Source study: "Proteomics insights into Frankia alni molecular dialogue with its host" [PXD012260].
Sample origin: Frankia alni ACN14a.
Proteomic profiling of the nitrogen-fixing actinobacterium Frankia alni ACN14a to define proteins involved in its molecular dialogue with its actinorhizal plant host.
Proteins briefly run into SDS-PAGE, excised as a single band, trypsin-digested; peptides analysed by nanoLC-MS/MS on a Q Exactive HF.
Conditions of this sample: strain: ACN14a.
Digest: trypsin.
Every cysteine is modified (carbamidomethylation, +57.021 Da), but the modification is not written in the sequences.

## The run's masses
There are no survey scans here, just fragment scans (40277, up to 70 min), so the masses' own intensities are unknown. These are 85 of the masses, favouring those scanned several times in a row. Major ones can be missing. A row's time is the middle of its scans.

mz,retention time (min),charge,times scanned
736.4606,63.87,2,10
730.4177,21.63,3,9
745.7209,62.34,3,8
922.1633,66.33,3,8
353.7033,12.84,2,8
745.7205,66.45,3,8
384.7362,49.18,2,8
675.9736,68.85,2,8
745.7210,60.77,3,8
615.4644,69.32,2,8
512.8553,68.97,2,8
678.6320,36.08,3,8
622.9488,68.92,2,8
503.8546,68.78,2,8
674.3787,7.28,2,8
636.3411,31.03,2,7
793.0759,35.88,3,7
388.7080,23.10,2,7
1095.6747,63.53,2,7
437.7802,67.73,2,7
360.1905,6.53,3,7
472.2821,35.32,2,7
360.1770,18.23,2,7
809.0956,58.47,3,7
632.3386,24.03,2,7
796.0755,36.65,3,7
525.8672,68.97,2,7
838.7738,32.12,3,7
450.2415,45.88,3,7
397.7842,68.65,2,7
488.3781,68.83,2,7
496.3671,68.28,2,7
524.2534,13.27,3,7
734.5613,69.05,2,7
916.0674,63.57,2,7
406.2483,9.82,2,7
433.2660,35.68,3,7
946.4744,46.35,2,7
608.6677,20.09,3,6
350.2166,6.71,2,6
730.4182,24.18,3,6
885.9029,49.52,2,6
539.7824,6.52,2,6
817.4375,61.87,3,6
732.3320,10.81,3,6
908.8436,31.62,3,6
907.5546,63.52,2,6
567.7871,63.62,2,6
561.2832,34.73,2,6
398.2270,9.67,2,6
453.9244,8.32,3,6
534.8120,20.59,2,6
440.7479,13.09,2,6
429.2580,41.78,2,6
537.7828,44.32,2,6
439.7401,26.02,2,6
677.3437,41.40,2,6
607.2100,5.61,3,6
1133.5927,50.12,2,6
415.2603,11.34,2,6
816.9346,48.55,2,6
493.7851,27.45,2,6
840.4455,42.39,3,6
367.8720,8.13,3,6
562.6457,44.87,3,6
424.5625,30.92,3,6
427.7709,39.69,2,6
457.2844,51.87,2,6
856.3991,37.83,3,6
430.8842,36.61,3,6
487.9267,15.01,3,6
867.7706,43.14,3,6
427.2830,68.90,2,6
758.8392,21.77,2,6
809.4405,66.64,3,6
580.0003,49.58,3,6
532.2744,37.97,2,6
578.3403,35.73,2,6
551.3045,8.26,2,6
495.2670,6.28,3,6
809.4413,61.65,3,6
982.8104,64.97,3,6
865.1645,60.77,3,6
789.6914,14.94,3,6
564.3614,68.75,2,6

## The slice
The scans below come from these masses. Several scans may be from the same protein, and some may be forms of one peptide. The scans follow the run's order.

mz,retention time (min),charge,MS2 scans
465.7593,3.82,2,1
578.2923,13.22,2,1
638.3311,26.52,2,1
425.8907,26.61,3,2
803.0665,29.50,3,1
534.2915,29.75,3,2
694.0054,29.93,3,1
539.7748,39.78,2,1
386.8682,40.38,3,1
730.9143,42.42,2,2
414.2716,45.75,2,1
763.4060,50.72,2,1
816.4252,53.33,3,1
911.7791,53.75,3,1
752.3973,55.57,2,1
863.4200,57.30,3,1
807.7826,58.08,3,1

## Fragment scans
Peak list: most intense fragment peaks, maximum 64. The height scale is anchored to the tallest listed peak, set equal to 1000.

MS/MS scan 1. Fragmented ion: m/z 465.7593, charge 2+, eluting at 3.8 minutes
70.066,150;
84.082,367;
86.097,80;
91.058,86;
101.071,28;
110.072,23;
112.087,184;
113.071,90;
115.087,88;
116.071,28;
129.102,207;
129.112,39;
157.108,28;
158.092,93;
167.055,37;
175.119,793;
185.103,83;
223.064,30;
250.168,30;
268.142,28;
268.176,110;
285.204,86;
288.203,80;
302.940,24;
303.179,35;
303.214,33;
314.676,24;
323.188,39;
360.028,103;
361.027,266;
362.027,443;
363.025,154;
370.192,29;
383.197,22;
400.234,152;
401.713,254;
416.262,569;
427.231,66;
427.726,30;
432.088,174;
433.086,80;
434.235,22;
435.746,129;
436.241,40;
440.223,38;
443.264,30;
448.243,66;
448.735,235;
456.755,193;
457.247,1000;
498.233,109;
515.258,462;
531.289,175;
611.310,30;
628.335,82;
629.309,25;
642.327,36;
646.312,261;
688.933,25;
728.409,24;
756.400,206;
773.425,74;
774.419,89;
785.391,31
Peak assignments: 175.119 y_1+, 303.179 y_2+, 416.262 y_3+, 531.289 y_4+, 646.312 y_5+, 401.713 y_6++, 285.204 b_2+, 400.234 b_3+, 515.258 b_4+, 314.676 b_5++, 756.400 b_6+, 157.108 y_1-H2O+, 158.092 y_1-NH3+, 785.391 y_6-NH3+, 268.176 b_2-NH3+, 498.233 b_4-NH3+, 611.310 b_5-NH3+, 370.192 b_6-NH3++, 728.409 a_6+, 456.755 parent-H2O++, 457.247 parent-NH3++, 84.082 immonium K-NH3, 86.097 immonium L/I, 101.071 immonium Q, 112.087 immonium R-NH3, 129.112 immonium R
Proposed peptide: KRDDLQR (prob. 0.99)

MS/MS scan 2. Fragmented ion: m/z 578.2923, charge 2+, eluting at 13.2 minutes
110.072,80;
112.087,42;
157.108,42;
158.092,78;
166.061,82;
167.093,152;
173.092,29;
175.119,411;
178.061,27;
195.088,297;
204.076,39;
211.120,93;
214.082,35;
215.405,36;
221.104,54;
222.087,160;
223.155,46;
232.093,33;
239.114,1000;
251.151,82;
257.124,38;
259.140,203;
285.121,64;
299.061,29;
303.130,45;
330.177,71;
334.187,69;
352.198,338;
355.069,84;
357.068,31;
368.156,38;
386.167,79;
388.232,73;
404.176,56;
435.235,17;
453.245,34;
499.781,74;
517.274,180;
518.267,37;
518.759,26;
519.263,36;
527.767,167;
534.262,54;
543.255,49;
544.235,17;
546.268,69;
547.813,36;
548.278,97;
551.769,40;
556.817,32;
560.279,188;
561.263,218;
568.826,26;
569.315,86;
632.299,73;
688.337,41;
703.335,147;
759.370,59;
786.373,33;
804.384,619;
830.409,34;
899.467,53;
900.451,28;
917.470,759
Peak assignments: 175.119 y_1+, 388.232 y_4+, 517.274 y_5+, 259.140 y_5++, 632.299 y_6+, 703.335 y_7+, 804.384 y_8+, 917.470 y_9+, 527.767 y_10++, 239.114 b_2+, 352.198 b_3+, 453.245 b_4+, 157.108 y_1-H2O+, 158.092 y_1-NH3+, 786.373 y_8-H2O+, 899.467 y_9-H2O+, 900.451 y_9-NH3+, 518.759 y_10-H2O++, 221.104 b_2-H2O+, 334.187 b_3-H2O+, 435.235 b_4-H2O+, 211.120 a_2+, 173.092 internal TA, 223.155 internal HL-CO, 251.151 internal HL, 110.072 immonium H, 112.087 immonium R-NH3
Proposed peptide: THLTADEAAAR (prob. 0.99)

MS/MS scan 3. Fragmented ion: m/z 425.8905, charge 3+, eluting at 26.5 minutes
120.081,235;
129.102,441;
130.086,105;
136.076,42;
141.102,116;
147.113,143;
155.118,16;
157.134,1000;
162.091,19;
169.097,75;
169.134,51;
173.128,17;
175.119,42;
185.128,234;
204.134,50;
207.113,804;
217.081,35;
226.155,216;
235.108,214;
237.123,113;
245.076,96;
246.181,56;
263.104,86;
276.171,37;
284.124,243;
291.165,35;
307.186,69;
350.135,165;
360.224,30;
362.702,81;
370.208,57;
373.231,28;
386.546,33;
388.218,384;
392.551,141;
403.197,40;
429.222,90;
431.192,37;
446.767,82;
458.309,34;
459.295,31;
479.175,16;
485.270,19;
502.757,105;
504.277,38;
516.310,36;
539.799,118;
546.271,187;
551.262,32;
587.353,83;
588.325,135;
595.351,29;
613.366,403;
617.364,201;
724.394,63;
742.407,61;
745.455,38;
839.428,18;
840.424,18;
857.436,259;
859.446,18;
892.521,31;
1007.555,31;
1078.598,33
Peak assignments: 147.113 y_1+, 204.134 y_2+, 291.165 y_3+, 388.218 y_4+, 516.310 y_5+, 613.366 y_6+, 307.186 y_6++, 742.407 y_7+, 857.436 y_8+, 429.222 y_8++, 502.757 y_9++, 546.271 y_10++, 185.128 b_2+, 129.102 y_1-H2O+, 130.086 y_1-NH3+, 370.208 y_4-H2O+, 595.351 y_6-H2O+, 724.394 y_7-H2O+, 362.702 y_7-H2O++, 839.428 y_8-H2O+, 157.134 a_2+, 207.113 internal SF-CO, 217.081 internal DE-CO, 226.155 internal PK, 235.108 internal SF, 245.076 internal DE, 263.104 internal FD, 350.135 internal SFD, 479.175 internal SFDE, 120.081 immonium F, 840.424 y_8-H2O+ 13C
Proposed peptide: ALSFDEPKPSGK (prob. 0.99)
Probable co-eluting peptide: VPADFKGTVNVK (3+, m/z 425.57): 246.181 y_2+, 360.224 y_3+, 459.295 y_4+, 617.364 y_6+, 745.455 y_7+, 892.521 y_8+, 1007.555 y_9+

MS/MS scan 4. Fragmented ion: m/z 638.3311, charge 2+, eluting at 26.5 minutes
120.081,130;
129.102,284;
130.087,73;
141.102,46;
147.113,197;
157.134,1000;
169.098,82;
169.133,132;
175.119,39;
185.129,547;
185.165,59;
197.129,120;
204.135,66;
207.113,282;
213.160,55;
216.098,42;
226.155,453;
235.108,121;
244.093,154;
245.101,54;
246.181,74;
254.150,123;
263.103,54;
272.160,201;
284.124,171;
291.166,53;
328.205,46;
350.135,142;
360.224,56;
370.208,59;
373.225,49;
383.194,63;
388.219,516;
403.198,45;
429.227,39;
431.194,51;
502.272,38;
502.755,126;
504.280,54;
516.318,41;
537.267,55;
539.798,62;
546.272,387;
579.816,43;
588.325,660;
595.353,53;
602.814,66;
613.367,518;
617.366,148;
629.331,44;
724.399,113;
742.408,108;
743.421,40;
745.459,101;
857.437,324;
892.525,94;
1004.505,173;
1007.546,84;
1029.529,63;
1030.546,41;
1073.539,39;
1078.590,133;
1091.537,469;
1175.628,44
Same neutral mass as scan 3, in a different charge state and at about the same time. Shared peaks include that scan's y_3+, y_4+, y_5+, y_6+, y_7+, y_8+, y_9++ and y_10++.
Peak assignments: 147.113 y_1+, 204.135 y_2+, 291.166 y_3+, 388.219 y_4+, 516.318 y_5+, 613.367 y_6+, 742.408 y_7+, 857.437 y_8+, 1004.505 y_9+, 502.755 y_9++, 1091.537 y_10+, 546.272 y_10++, 602.814 y_11++, 185.129 b_2+, 272.160 b_3+, 129.102 y_1-H2O+, 130.087 y_1-NH3+, 370.208 y_4-H2O+, 595.353 y_6-H2O+, 724.399 y_7-H2O+, 537.267 y_10-H2O++, 254.150 b_3-H2O+, 157.134 a_2+, 629.331 parent-H2O++, 207.113 internal SF-CO, 226.155 internal PK, 235.108 internal SF, 263.103 internal FD, 350.135 internal SFD, 120.081 immonium F
Proposed peptide: ALSFDEPKPSGK (prob. 0.99)
Probable co-eluting peptide: VPADFKGTVNVK (2+, m/z 637.86): 197.129 b_2+, 246.181 y_2+, 360.224 y_3+, 383.194 b_4+, 617.366 y_6+, 745.459 y_7+, 892.525 y_8+, 1007.546 y_9+, 1078.590 y_10+

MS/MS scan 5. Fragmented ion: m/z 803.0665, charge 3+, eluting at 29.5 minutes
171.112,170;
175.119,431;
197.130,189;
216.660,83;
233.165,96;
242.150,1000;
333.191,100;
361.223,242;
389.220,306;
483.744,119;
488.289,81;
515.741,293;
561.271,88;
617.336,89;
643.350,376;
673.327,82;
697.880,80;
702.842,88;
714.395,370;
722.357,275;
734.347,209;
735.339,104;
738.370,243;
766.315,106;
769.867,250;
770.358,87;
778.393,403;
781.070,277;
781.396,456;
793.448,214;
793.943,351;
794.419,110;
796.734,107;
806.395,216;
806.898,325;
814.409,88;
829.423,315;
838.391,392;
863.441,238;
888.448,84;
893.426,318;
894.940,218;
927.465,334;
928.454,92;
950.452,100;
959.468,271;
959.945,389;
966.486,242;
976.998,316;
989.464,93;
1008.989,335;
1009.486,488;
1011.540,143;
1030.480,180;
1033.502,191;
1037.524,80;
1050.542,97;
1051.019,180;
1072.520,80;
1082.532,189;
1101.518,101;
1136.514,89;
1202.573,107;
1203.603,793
Peak assignments: nothing assigned
Proposed peptide: no peptide assigned

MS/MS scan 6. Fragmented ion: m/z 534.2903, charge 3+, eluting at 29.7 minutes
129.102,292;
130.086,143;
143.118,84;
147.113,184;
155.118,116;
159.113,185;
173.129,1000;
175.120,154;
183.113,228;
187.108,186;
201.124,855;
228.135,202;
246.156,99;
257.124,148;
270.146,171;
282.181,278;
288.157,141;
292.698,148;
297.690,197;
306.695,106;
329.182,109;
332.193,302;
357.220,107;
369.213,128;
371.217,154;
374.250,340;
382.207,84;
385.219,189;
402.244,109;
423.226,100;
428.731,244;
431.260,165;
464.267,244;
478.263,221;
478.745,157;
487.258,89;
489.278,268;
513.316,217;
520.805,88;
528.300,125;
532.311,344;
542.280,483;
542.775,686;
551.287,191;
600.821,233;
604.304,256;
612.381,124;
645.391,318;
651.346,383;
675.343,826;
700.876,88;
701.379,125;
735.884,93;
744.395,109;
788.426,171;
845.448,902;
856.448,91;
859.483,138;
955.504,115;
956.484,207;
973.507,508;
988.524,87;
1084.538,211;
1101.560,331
Peak assignments: 175.120 y_1+, 246.156 y_2+, 374.250 y_3+, 489.278 y_4+, 604.304 y_5+, 675.343 y_6+, 788.426 y_7+, 845.448 y_8+, 423.226 y_8++, 973.507 y_9+, 487.258 y_9++, 1101.560 y_10+, 551.287 y_10++, 600.821 y_11++, 651.346 y_12++, 700.876 y_13++, 744.395 y_14++, 201.124 b_2+, 955.504 y_9-H2O+, 956.484 y_9-NH3+, 478.745 y_9-NH3++, 1084.538 y_10-NH3+, 542.280 y_10-H2O++, 542.775 y_10-NH3++, 735.884 y_14-NH3++, 183.113 b_2-H2O+, 282.181 b_3-H2O+, 173.129 a_2+, 159.113 internal SV-CO, 187.108 internal SV, 228.135 internal VQ, 257.124 internal QQ, 270.146 internal SVT-H2O, 288.157 internal SVT, 329.182 internal TVQ, 701.379 y_13++ 13C
Proposed peptide: LSVTVQQGIADDKAR (prob. 0.90)
Probable co-eluting peptide: RVEKVEDVLTVGQK (3+, m/z 533.97): 147.113 y_1+, 332.193 y_3+, 385.219 b_3+, 431.260 y_4+, 513.316 b_4+, 532.311 y_5+, 612.381 b_5+, 645.391 y_6+, 856.448 b_7+

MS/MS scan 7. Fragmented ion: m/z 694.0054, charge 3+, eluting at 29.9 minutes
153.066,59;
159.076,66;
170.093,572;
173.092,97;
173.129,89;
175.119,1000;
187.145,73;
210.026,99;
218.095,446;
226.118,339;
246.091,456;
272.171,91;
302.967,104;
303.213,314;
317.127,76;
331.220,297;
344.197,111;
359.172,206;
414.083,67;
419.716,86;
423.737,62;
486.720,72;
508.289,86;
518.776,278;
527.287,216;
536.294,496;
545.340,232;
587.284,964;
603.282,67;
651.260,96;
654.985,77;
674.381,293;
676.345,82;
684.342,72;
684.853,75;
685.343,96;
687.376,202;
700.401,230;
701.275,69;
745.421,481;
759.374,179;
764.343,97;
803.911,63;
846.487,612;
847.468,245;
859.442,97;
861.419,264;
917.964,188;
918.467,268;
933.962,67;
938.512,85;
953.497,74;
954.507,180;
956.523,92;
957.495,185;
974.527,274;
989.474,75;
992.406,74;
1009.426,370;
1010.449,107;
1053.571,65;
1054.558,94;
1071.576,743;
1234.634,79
Peak assignments: 175.119 y_1+, 303.213 y_2+, 545.340 y_4+, 674.381 y_5+, 745.421 y_6+, 423.737 y_7++, 974.527 y_8+, 1071.576 y_9+, 536.294 y_9++, 1234.634 y_10+, 803.911 y_13++, 861.419 y_14++, 917.964 y_15++, 246.091 b_2+, 359.172 b_3+, 1009.426 b_8+, 956.523 y_8-H2O+, 957.495 y_8-NH3+, 1053.571 y_9-H2O+, 1054.558 y_9-NH3+, 527.287 y_9-H2O++, 992.406 b_8-NH3+, 218.095 a_2+, 173.092 internal TA, 226.118 internal PQ, 918.467 y_15++ 13C
Proposed peptide: NMIDKDEYPQTAELEKR (prob. 0.99)

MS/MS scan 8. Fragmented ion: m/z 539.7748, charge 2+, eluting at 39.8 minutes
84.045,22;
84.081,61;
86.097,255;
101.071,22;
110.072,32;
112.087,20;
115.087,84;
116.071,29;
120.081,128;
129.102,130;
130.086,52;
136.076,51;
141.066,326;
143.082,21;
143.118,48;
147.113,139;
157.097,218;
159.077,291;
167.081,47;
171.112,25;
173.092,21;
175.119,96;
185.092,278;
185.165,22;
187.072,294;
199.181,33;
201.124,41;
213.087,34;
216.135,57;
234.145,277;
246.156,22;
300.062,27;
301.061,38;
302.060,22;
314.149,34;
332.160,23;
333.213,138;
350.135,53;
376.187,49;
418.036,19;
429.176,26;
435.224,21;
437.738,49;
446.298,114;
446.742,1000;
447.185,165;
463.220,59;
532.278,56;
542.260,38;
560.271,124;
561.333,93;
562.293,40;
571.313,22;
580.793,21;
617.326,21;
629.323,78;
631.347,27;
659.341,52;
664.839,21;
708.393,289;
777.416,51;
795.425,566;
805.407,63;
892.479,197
Peak assignments: 147.113 y_1+, 234.145 y_2+, 333.213 y_3+, 446.298 y_4+, 708.393 y_6+, 795.425 y_7+, 892.479 y_8+, 446.742 y_8++, 187.072 b_2+, 129.102 y_1-H2O+, 130.086 y_1-NH3+, 216.135 y_2-H2O+, 777.416 y_7-H2O+, 437.738 y_8-H2O++, 159.077 a_2+, 157.097 internal PS-CO, 167.081 internal PS-H2O, 185.092 internal PS, 213.087 internal DP, 314.149 internal PSF-H2O, 332.160 internal PSF, 350.135 internal SFD, 376.187 internal FDI, 447.185 internal DPSF, 463.220 internal SFDI, 560.271 internal PSFDI, 659.341 internal PSFDIV, 84.081 immonium K-NH3, 86.097 immonium L/I, 120.081 immonium F
Proposed peptide: ADPSFDIVSK (prob. 0.99)

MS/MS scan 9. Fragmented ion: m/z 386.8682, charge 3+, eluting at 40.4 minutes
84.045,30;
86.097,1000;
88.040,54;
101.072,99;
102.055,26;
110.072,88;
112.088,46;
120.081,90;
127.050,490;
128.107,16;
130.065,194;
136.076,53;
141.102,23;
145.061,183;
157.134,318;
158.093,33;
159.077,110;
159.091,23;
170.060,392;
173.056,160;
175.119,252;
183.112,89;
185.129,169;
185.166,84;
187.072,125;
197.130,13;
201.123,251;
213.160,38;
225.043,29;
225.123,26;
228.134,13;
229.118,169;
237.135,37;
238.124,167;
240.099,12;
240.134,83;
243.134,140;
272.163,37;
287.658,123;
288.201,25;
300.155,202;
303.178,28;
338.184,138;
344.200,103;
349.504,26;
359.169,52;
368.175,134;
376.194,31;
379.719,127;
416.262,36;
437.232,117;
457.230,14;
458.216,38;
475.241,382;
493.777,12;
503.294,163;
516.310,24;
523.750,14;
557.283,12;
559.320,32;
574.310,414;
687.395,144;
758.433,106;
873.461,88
Peak assignments: 175.119 y_1+, 338.184 y_2+, 475.241 y_3+, 238.124 y_3++, 574.310 y_4+, 287.658 y_4++, 687.395 y_5+, 344.200 y_5++, 758.433 y_6+, 379.719 y_6++, 873.461 y_7+, 437.232 y_7++, 493.777 y_8++, 173.056 b_2+, 158.093 y_1-NH3+, 457.230 y_3-H2O+, 458.216 y_3-NH3+, 557.283 y_4-NH3+, 145.061 a_2+, 157.134 internal AL-CO, 159.077 internal DA-CO, 185.129 internal AL, 185.166 internal LV-CO, 187.072 internal DA, 201.123 internal DL-CO, 213.160 internal LV, 229.118 internal DL, 237.135 internal VH, 300.155 internal LDA, 86.097 immonium L/I, 88.040 immonium D, 110.072 immonium H, 112.088 immonium R-NH3, 136.076 immonium Y
Proposed peptide: GDLDALVHYR (prob. 0.99)

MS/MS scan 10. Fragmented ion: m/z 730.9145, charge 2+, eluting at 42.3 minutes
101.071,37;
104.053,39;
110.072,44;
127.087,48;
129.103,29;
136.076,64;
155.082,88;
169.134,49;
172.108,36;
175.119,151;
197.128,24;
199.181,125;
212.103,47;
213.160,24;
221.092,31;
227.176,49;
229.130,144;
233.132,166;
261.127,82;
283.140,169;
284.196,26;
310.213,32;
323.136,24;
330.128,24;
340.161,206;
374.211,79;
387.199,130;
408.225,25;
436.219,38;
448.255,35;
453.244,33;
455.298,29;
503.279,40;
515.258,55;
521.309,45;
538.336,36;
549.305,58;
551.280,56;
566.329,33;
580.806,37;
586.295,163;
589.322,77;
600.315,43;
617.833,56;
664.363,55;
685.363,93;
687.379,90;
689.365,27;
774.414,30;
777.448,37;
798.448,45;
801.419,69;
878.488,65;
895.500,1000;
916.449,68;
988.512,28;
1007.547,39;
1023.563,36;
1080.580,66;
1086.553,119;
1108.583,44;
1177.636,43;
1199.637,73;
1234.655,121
Peak assignments: 175.119 y_1+, 387.199 y_3+, 515.258 y_4+, 586.295 y_5+, 685.363 y_6+, 798.448 y_7+, 895.500 y_8+, 448.255 y_8++, 1023.563 y_9+, 1080.580 y_10+, 1177.636 y_11+, 589.322 y_11++, 1234.655 y_12+, 617.833 y_12++, 227.176 b_2+, 284.196 b_3+, 566.329 b_6+, 503.279 y_9-H2O++, 580.806 y_11-NH3++, 549.305 b_6-NH3+, 199.181 a_2+, 538.336 a_6+, 127.087 internal GP-CO, 155.082 internal GP, 212.103 internal GPG, 213.160 internal LV, 283.140 internal PGQ, 310.213 internal PLV, 340.161 internal GPGQ, 101.071 immonium Q
Proposed peptide: LLGPGQPLVAQPDR (prob. 0.99)

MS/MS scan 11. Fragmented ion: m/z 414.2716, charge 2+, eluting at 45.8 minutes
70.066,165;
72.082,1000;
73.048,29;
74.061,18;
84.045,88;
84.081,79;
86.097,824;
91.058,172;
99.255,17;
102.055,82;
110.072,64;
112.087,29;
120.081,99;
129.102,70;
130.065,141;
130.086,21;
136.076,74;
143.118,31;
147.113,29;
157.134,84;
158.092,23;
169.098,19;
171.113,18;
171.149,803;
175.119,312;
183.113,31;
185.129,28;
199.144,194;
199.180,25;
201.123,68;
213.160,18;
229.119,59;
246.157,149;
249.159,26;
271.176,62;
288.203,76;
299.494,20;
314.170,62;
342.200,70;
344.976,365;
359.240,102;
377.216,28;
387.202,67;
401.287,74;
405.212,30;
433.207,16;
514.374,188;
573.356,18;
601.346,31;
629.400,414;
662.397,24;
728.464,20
Peak assignments: 175.119 y_1+, 288.203 y_2+, 401.287 y_3+, 514.374 y_4+, 629.400 y_5+, 728.464 y_6+, 199.144 b_2+, 314.170 b_3+, 158.092 y_1-NH3+, 271.176 y_2-NH3+, 171.149 a_2+, 201.123 internal DL-CO, 229.119 internal DL, 342.200 internal DLL, 72.082 immonium V, 86.097 immonium L/I, 112.087 immonium R-NH3
Proposed peptide: VVDLLIR (prob. 0.99)

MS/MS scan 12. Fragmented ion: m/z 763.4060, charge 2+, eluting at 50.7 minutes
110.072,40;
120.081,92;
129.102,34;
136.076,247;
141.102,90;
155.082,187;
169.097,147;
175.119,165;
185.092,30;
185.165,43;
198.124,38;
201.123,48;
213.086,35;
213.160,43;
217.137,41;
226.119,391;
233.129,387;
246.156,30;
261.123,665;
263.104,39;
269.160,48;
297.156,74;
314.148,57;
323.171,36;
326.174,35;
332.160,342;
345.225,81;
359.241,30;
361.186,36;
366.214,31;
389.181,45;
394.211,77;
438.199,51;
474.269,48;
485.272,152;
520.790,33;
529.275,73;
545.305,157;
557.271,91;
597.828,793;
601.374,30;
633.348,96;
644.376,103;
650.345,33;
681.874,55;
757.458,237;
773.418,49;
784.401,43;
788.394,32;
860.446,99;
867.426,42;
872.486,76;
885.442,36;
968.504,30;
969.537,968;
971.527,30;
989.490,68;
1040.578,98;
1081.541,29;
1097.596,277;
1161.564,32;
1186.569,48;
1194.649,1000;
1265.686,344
Peak assignments: 175.119 y_1+, 246.156 y_2+, 345.225 y_3+, 474.269 y_4+, 545.305 y_5+, 644.376 y_6+, 757.458 y_7+, 872.486 y_8+, 969.537 y_9+, 485.272 y_9++, 1040.578 y_10+, 520.790 y_10++, 1097.596 y_11+, 1194.649 y_12+, 597.828 y_12++, 1265.686 y_13+, 633.348 y_13++, 681.874 y_14++, 261.123 b_2+, 332.160 b_3+, 557.271 b_6+, 314.148 b_3-H2O+, 233.129 a_2+, 529.275 a_6+, 141.102 internal PA-CO, 155.082 internal PG, 169.097 internal PA, 185.092 internal PD-CO, 185.165 internal LV-CO, 213.086 internal PD, 213.160 internal LV, 226.119 internal APG, 297.156 internal APGA, 323.171 internal PAPG, 326.174 internal PDL, 394.211 internal PAPGA, 438.199 internal PGAPD, 136.076 immonium Y
Proposed peptide: YPAPGAPDLVAEVAR (prob. 0.99)

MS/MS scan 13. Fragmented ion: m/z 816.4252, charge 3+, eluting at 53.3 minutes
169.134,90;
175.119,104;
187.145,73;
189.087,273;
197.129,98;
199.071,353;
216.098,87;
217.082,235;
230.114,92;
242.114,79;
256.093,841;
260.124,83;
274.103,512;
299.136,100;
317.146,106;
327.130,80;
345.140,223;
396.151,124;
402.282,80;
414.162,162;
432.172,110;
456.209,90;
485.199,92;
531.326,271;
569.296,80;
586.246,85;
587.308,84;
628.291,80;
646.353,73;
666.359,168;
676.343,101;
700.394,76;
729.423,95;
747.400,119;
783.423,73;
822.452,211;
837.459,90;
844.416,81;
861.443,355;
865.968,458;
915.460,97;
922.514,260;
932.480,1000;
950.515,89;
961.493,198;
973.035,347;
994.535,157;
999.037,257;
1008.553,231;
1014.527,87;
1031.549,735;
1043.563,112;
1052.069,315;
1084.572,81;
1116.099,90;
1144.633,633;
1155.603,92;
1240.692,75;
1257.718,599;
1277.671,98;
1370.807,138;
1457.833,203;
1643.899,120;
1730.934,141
Peak assignments: 402.282 y_3+, 531.326 y_4+, 646.353 y_5+, 747.400 y_6+, 861.443 y_7+, 932.480 y_8+, 1031.549 y_9+, 1144.633 y_10+, 1257.718 y_11+, 1370.807 y_12+, 1457.833 y_13+, 729.423 y_13++, 1643.899 y_15+, 822.452 y_15++, 1730.934 y_16+, 865.968 y_16++, 922.514 y_17++, 973.035 y_18++, 1008.553 y_19++, 1052.069 y_20++, 1116.099 y_22++, 217.082 b_2+, 274.103 b_3+, 345.140 b_4+, 432.172 b_5+, 844.416 y_7-NH3+, 915.460 y_8-NH3+, 1014.527 y_9-NH3+, 1240.692 y_11-NH3+, 1043.563 y_20-NH3++, 199.071 b_2-H2O+, 256.093 b_3-H2O+, 327.130 b_4-H2O+, 414.162 b_5-H2O+, 485.199 b_6-H2O+, 586.246 b_7-H2O+, 189.087 a_2+, 317.146 a_4+, 216.098 internal NT, 230.114 internal TGA, 242.114 internal SAT-H2O, 260.124 internal SAT
Proposed peptide: DTGASATLSGESILLVANTDERVK (prob. 0.99)

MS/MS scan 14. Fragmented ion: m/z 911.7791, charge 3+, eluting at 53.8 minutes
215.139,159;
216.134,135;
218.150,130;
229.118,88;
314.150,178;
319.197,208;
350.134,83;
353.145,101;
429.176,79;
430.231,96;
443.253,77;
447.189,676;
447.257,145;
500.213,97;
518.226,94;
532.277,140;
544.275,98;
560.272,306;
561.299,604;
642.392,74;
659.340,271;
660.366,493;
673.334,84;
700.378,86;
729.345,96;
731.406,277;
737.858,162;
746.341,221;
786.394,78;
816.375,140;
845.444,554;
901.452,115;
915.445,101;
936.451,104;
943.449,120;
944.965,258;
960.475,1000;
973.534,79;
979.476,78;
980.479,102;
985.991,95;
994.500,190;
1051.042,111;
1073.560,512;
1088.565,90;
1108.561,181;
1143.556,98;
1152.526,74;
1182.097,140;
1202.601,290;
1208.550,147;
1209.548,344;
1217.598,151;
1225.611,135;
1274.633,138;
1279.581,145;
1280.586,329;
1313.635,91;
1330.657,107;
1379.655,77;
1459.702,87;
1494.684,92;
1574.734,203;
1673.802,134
Peak assignments: 218.150 y_2+, 319.197 y_3+, 447.257 y_4+, 561.299 y_5+, 660.366 y_6+, 731.406 y_7+, 845.444 y_8+, 960.475 y_9+, 1073.560 y_10+, 1202.601 y_11+, 1330.657 y_12+, 1459.702 y_13+, 1574.734 y_14+, 1673.802 y_15+, 901.452 y_16++, 944.965 y_17++, 994.500 y_18++, 1051.042 y_19++, 1108.561 y_20++, 1182.097 y_21++, 1225.611 y_22++, 518.226 b_5+, 746.341 b_7+, 1274.633 b_12+, 430.231 y_4-NH3+, 544.275 y_5-NH3+, 943.449 y_9-NH3+, 1313.635 y_12-NH3+, 936.451 y_17-NH3++, 985.991 y_18-NH3++, 353.145 b_4-H2O+, 500.213 b_5-H2O+, 216.134 internal SK, 229.118 internal DI, 350.134 internal SFD, 447.189 internal DPSF, 560.272 internal PSFDI, 659.340 internal PSFDIV
Proposed peptide: ADPSFDIVSKVDEQEIDNAVNQTAK (prob. 0.99)

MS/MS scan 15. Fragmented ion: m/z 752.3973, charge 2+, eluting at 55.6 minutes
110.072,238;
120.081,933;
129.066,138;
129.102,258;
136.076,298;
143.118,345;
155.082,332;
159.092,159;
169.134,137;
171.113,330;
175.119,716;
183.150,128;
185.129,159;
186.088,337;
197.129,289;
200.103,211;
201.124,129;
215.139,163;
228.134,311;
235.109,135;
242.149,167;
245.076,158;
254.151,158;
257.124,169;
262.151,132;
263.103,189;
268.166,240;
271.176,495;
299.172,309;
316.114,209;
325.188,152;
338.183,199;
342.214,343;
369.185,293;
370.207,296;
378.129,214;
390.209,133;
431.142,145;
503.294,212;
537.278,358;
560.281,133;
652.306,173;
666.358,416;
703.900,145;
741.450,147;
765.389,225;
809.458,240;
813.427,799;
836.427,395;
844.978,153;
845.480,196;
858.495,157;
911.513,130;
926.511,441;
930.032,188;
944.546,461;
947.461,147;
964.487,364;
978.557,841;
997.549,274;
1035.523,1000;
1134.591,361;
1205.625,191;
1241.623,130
Peak assignments: 175.119 y_1+, 338.183 y_2+, 537.278 y_5+, 652.306 y_6+, 765.389 y_7+, 836.427 y_8+, 964.487 y_9+, 1035.523 y_10+, 1134.591 y_11+, 1205.625 y_12+, 171.113 b_2+, 228.134 b_3+, 299.172 b_4+, 370.207 b_5+, 947.461 y_9-NH3+, 143.118 a_2+, 271.176 a_4+, 342.214 a_5+, 200.103 internal GAA, 242.149 internal LGA, 136.076 immonium Y
Proposed peptide: GLGAAVAQALDAAGYR (prob. 0.99)

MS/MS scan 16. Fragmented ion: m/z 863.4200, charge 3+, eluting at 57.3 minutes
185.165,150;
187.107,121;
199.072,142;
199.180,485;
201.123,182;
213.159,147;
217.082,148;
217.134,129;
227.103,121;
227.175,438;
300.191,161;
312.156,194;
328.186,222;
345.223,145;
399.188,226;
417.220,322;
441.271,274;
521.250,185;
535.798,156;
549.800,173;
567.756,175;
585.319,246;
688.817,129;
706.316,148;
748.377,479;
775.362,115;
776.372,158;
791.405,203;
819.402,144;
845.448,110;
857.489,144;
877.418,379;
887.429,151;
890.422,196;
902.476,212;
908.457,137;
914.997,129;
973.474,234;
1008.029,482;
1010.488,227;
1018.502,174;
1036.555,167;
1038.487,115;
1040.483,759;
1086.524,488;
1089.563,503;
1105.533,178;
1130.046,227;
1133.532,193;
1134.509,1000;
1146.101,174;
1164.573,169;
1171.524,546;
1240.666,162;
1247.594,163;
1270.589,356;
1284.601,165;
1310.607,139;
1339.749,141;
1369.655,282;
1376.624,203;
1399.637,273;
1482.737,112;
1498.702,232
Peak assignments: 417.220 y_4+, 776.372 y_7+, 1018.502 y_9+, 1133.532 y_10+, 1270.589 y_11+, 1369.655 y_12+, 1482.737 y_13+, 887.429 y_15++, 973.474 y_17++, 1130.046 y_20++, 217.082 b_2+, 1086.524 b_19++, 199.072 b_2-H2O+, 312.156 b_3-H2O+, 399.188 b_4-H2O+
Proposed peptide: ESISPETAYQIVHDELMLDGNAR (prob. 0.90)
Probable co-eluting peptide: LIVDLMYEGGISQMR (2+, m/z 862.94): 227.175 b_2+, 441.271 b_4+, 521.250 y_4+, 748.377 y_7+, 877.418 y_8+, 1040.483 y_9+, 1171.524 y_10+, 1284.601 y_11+, 1399.637 y_12+, 1498.702 y_13+

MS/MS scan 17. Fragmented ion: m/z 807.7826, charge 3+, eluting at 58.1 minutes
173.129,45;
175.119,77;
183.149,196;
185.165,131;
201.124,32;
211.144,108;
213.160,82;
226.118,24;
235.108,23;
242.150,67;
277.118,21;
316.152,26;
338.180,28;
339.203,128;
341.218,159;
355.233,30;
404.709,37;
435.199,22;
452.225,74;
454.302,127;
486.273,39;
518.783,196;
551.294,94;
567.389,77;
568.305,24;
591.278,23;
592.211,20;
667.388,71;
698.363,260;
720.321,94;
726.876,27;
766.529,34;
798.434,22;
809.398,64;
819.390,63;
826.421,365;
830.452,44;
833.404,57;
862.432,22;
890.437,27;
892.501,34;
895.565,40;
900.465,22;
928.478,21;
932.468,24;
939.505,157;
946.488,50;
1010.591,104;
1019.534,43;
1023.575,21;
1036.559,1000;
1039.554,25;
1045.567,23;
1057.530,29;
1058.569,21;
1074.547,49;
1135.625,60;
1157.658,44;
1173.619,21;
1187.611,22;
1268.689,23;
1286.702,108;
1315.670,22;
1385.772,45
Peak assignments: 175.119 y_1+, 338.180 y_2+, 452.225 y_3+, 551.294 y_4+, 698.363 y_5+, 826.421 y_6+, 939.505 y_7+, 1036.559 y_8+, 518.783 y_8++, 1135.625 y_9+, 213.160 b_2+, 341.218 b_3+, 454.302 b_4+, 567.389 b_5+, 895.565 b_8+, 1010.591 b_9+, 1157.658 b_10+, 1286.702 b_11+, 1385.772 b_12+, 435.199 y_3-NH3+, 809.398 y_6-NH3+, 1019.534 y_8-NH3+, 1268.689 b_11-H2O+, 185.165 a_2+, 183.149 internal PL-CO, 211.144 internal PL, 242.150 internal IQ, 277.118 internal FE, 339.203 internal PLQ, 355.233 internal IQL, 486.273 internal PLQF
Proposed peptide: VIQLLKAEDFEVPLQFVNYR (prob. 0.90)

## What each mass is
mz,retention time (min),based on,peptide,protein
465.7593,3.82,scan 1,KRDDLQR,FRAAL1054
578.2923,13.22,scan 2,THLTADEAAAR,gadB
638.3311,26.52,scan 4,ALSFDEPKPSGK,FRAAL1054
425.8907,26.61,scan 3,ALSFDEPKPSGK,FRAAL1054
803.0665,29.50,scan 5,unknown,-
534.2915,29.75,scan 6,LSVTVQQGIADDKAR,FRAAL1054
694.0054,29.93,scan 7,NMIDKDEYPQTAELEKR,gadB
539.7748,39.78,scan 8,ADPSFDIVSK,FRAAL1054
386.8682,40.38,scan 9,GDLDALVHYR,Dioxygenase (Q0RUA3)
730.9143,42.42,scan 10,LLGPGQPLVAQPDR,Dioxygenase (Q0RUA3)
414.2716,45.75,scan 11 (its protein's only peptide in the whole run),VVDLLIR,FRAAL3294 (rests on one peptide)
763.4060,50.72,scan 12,YPAPGAPDLVAEVAR,Dioxygenase (Q0RUA3)
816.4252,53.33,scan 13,DTGASATLSGESILLVANTDERVK,FRAAL1054
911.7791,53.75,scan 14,ADPSFDIVSKVDEQEIDNAVNQTAK,FRAAL1054
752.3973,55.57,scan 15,GLGAAVAQALDAAGYR,Probable oxidoreductase protein (Q0RDG9)
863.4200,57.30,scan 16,ESISPETAYQIVHDELMLDGNAR,gadB
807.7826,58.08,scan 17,VIQLLKAEDFEVPLQFVNYR,FRAAL1054

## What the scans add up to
- Scans 1, 3, 4, 6, 8, 13, 14 and 17: 7 peptides of Nucleotide-binding protein FRAAL1054 (FRAAL1054, Q0RRU6). These scans cover residues 2-26, 36-59, 78-89, 93-107 and 136-162 of its 162 residues.
- Scans 2, 7 and 16: 3 peptides of Glutamate decarboxylase (gadB, Q0RTP2). These scans cover residues 39-61, 87-103 and 190-200 of its 468 residues.
- Scans 9, 10 and 12: 3 peptides of Dioxygenase (FRAAL0161, Q0RUA3). These scans cover residues 75-103 and 194-203 of its 264 residues.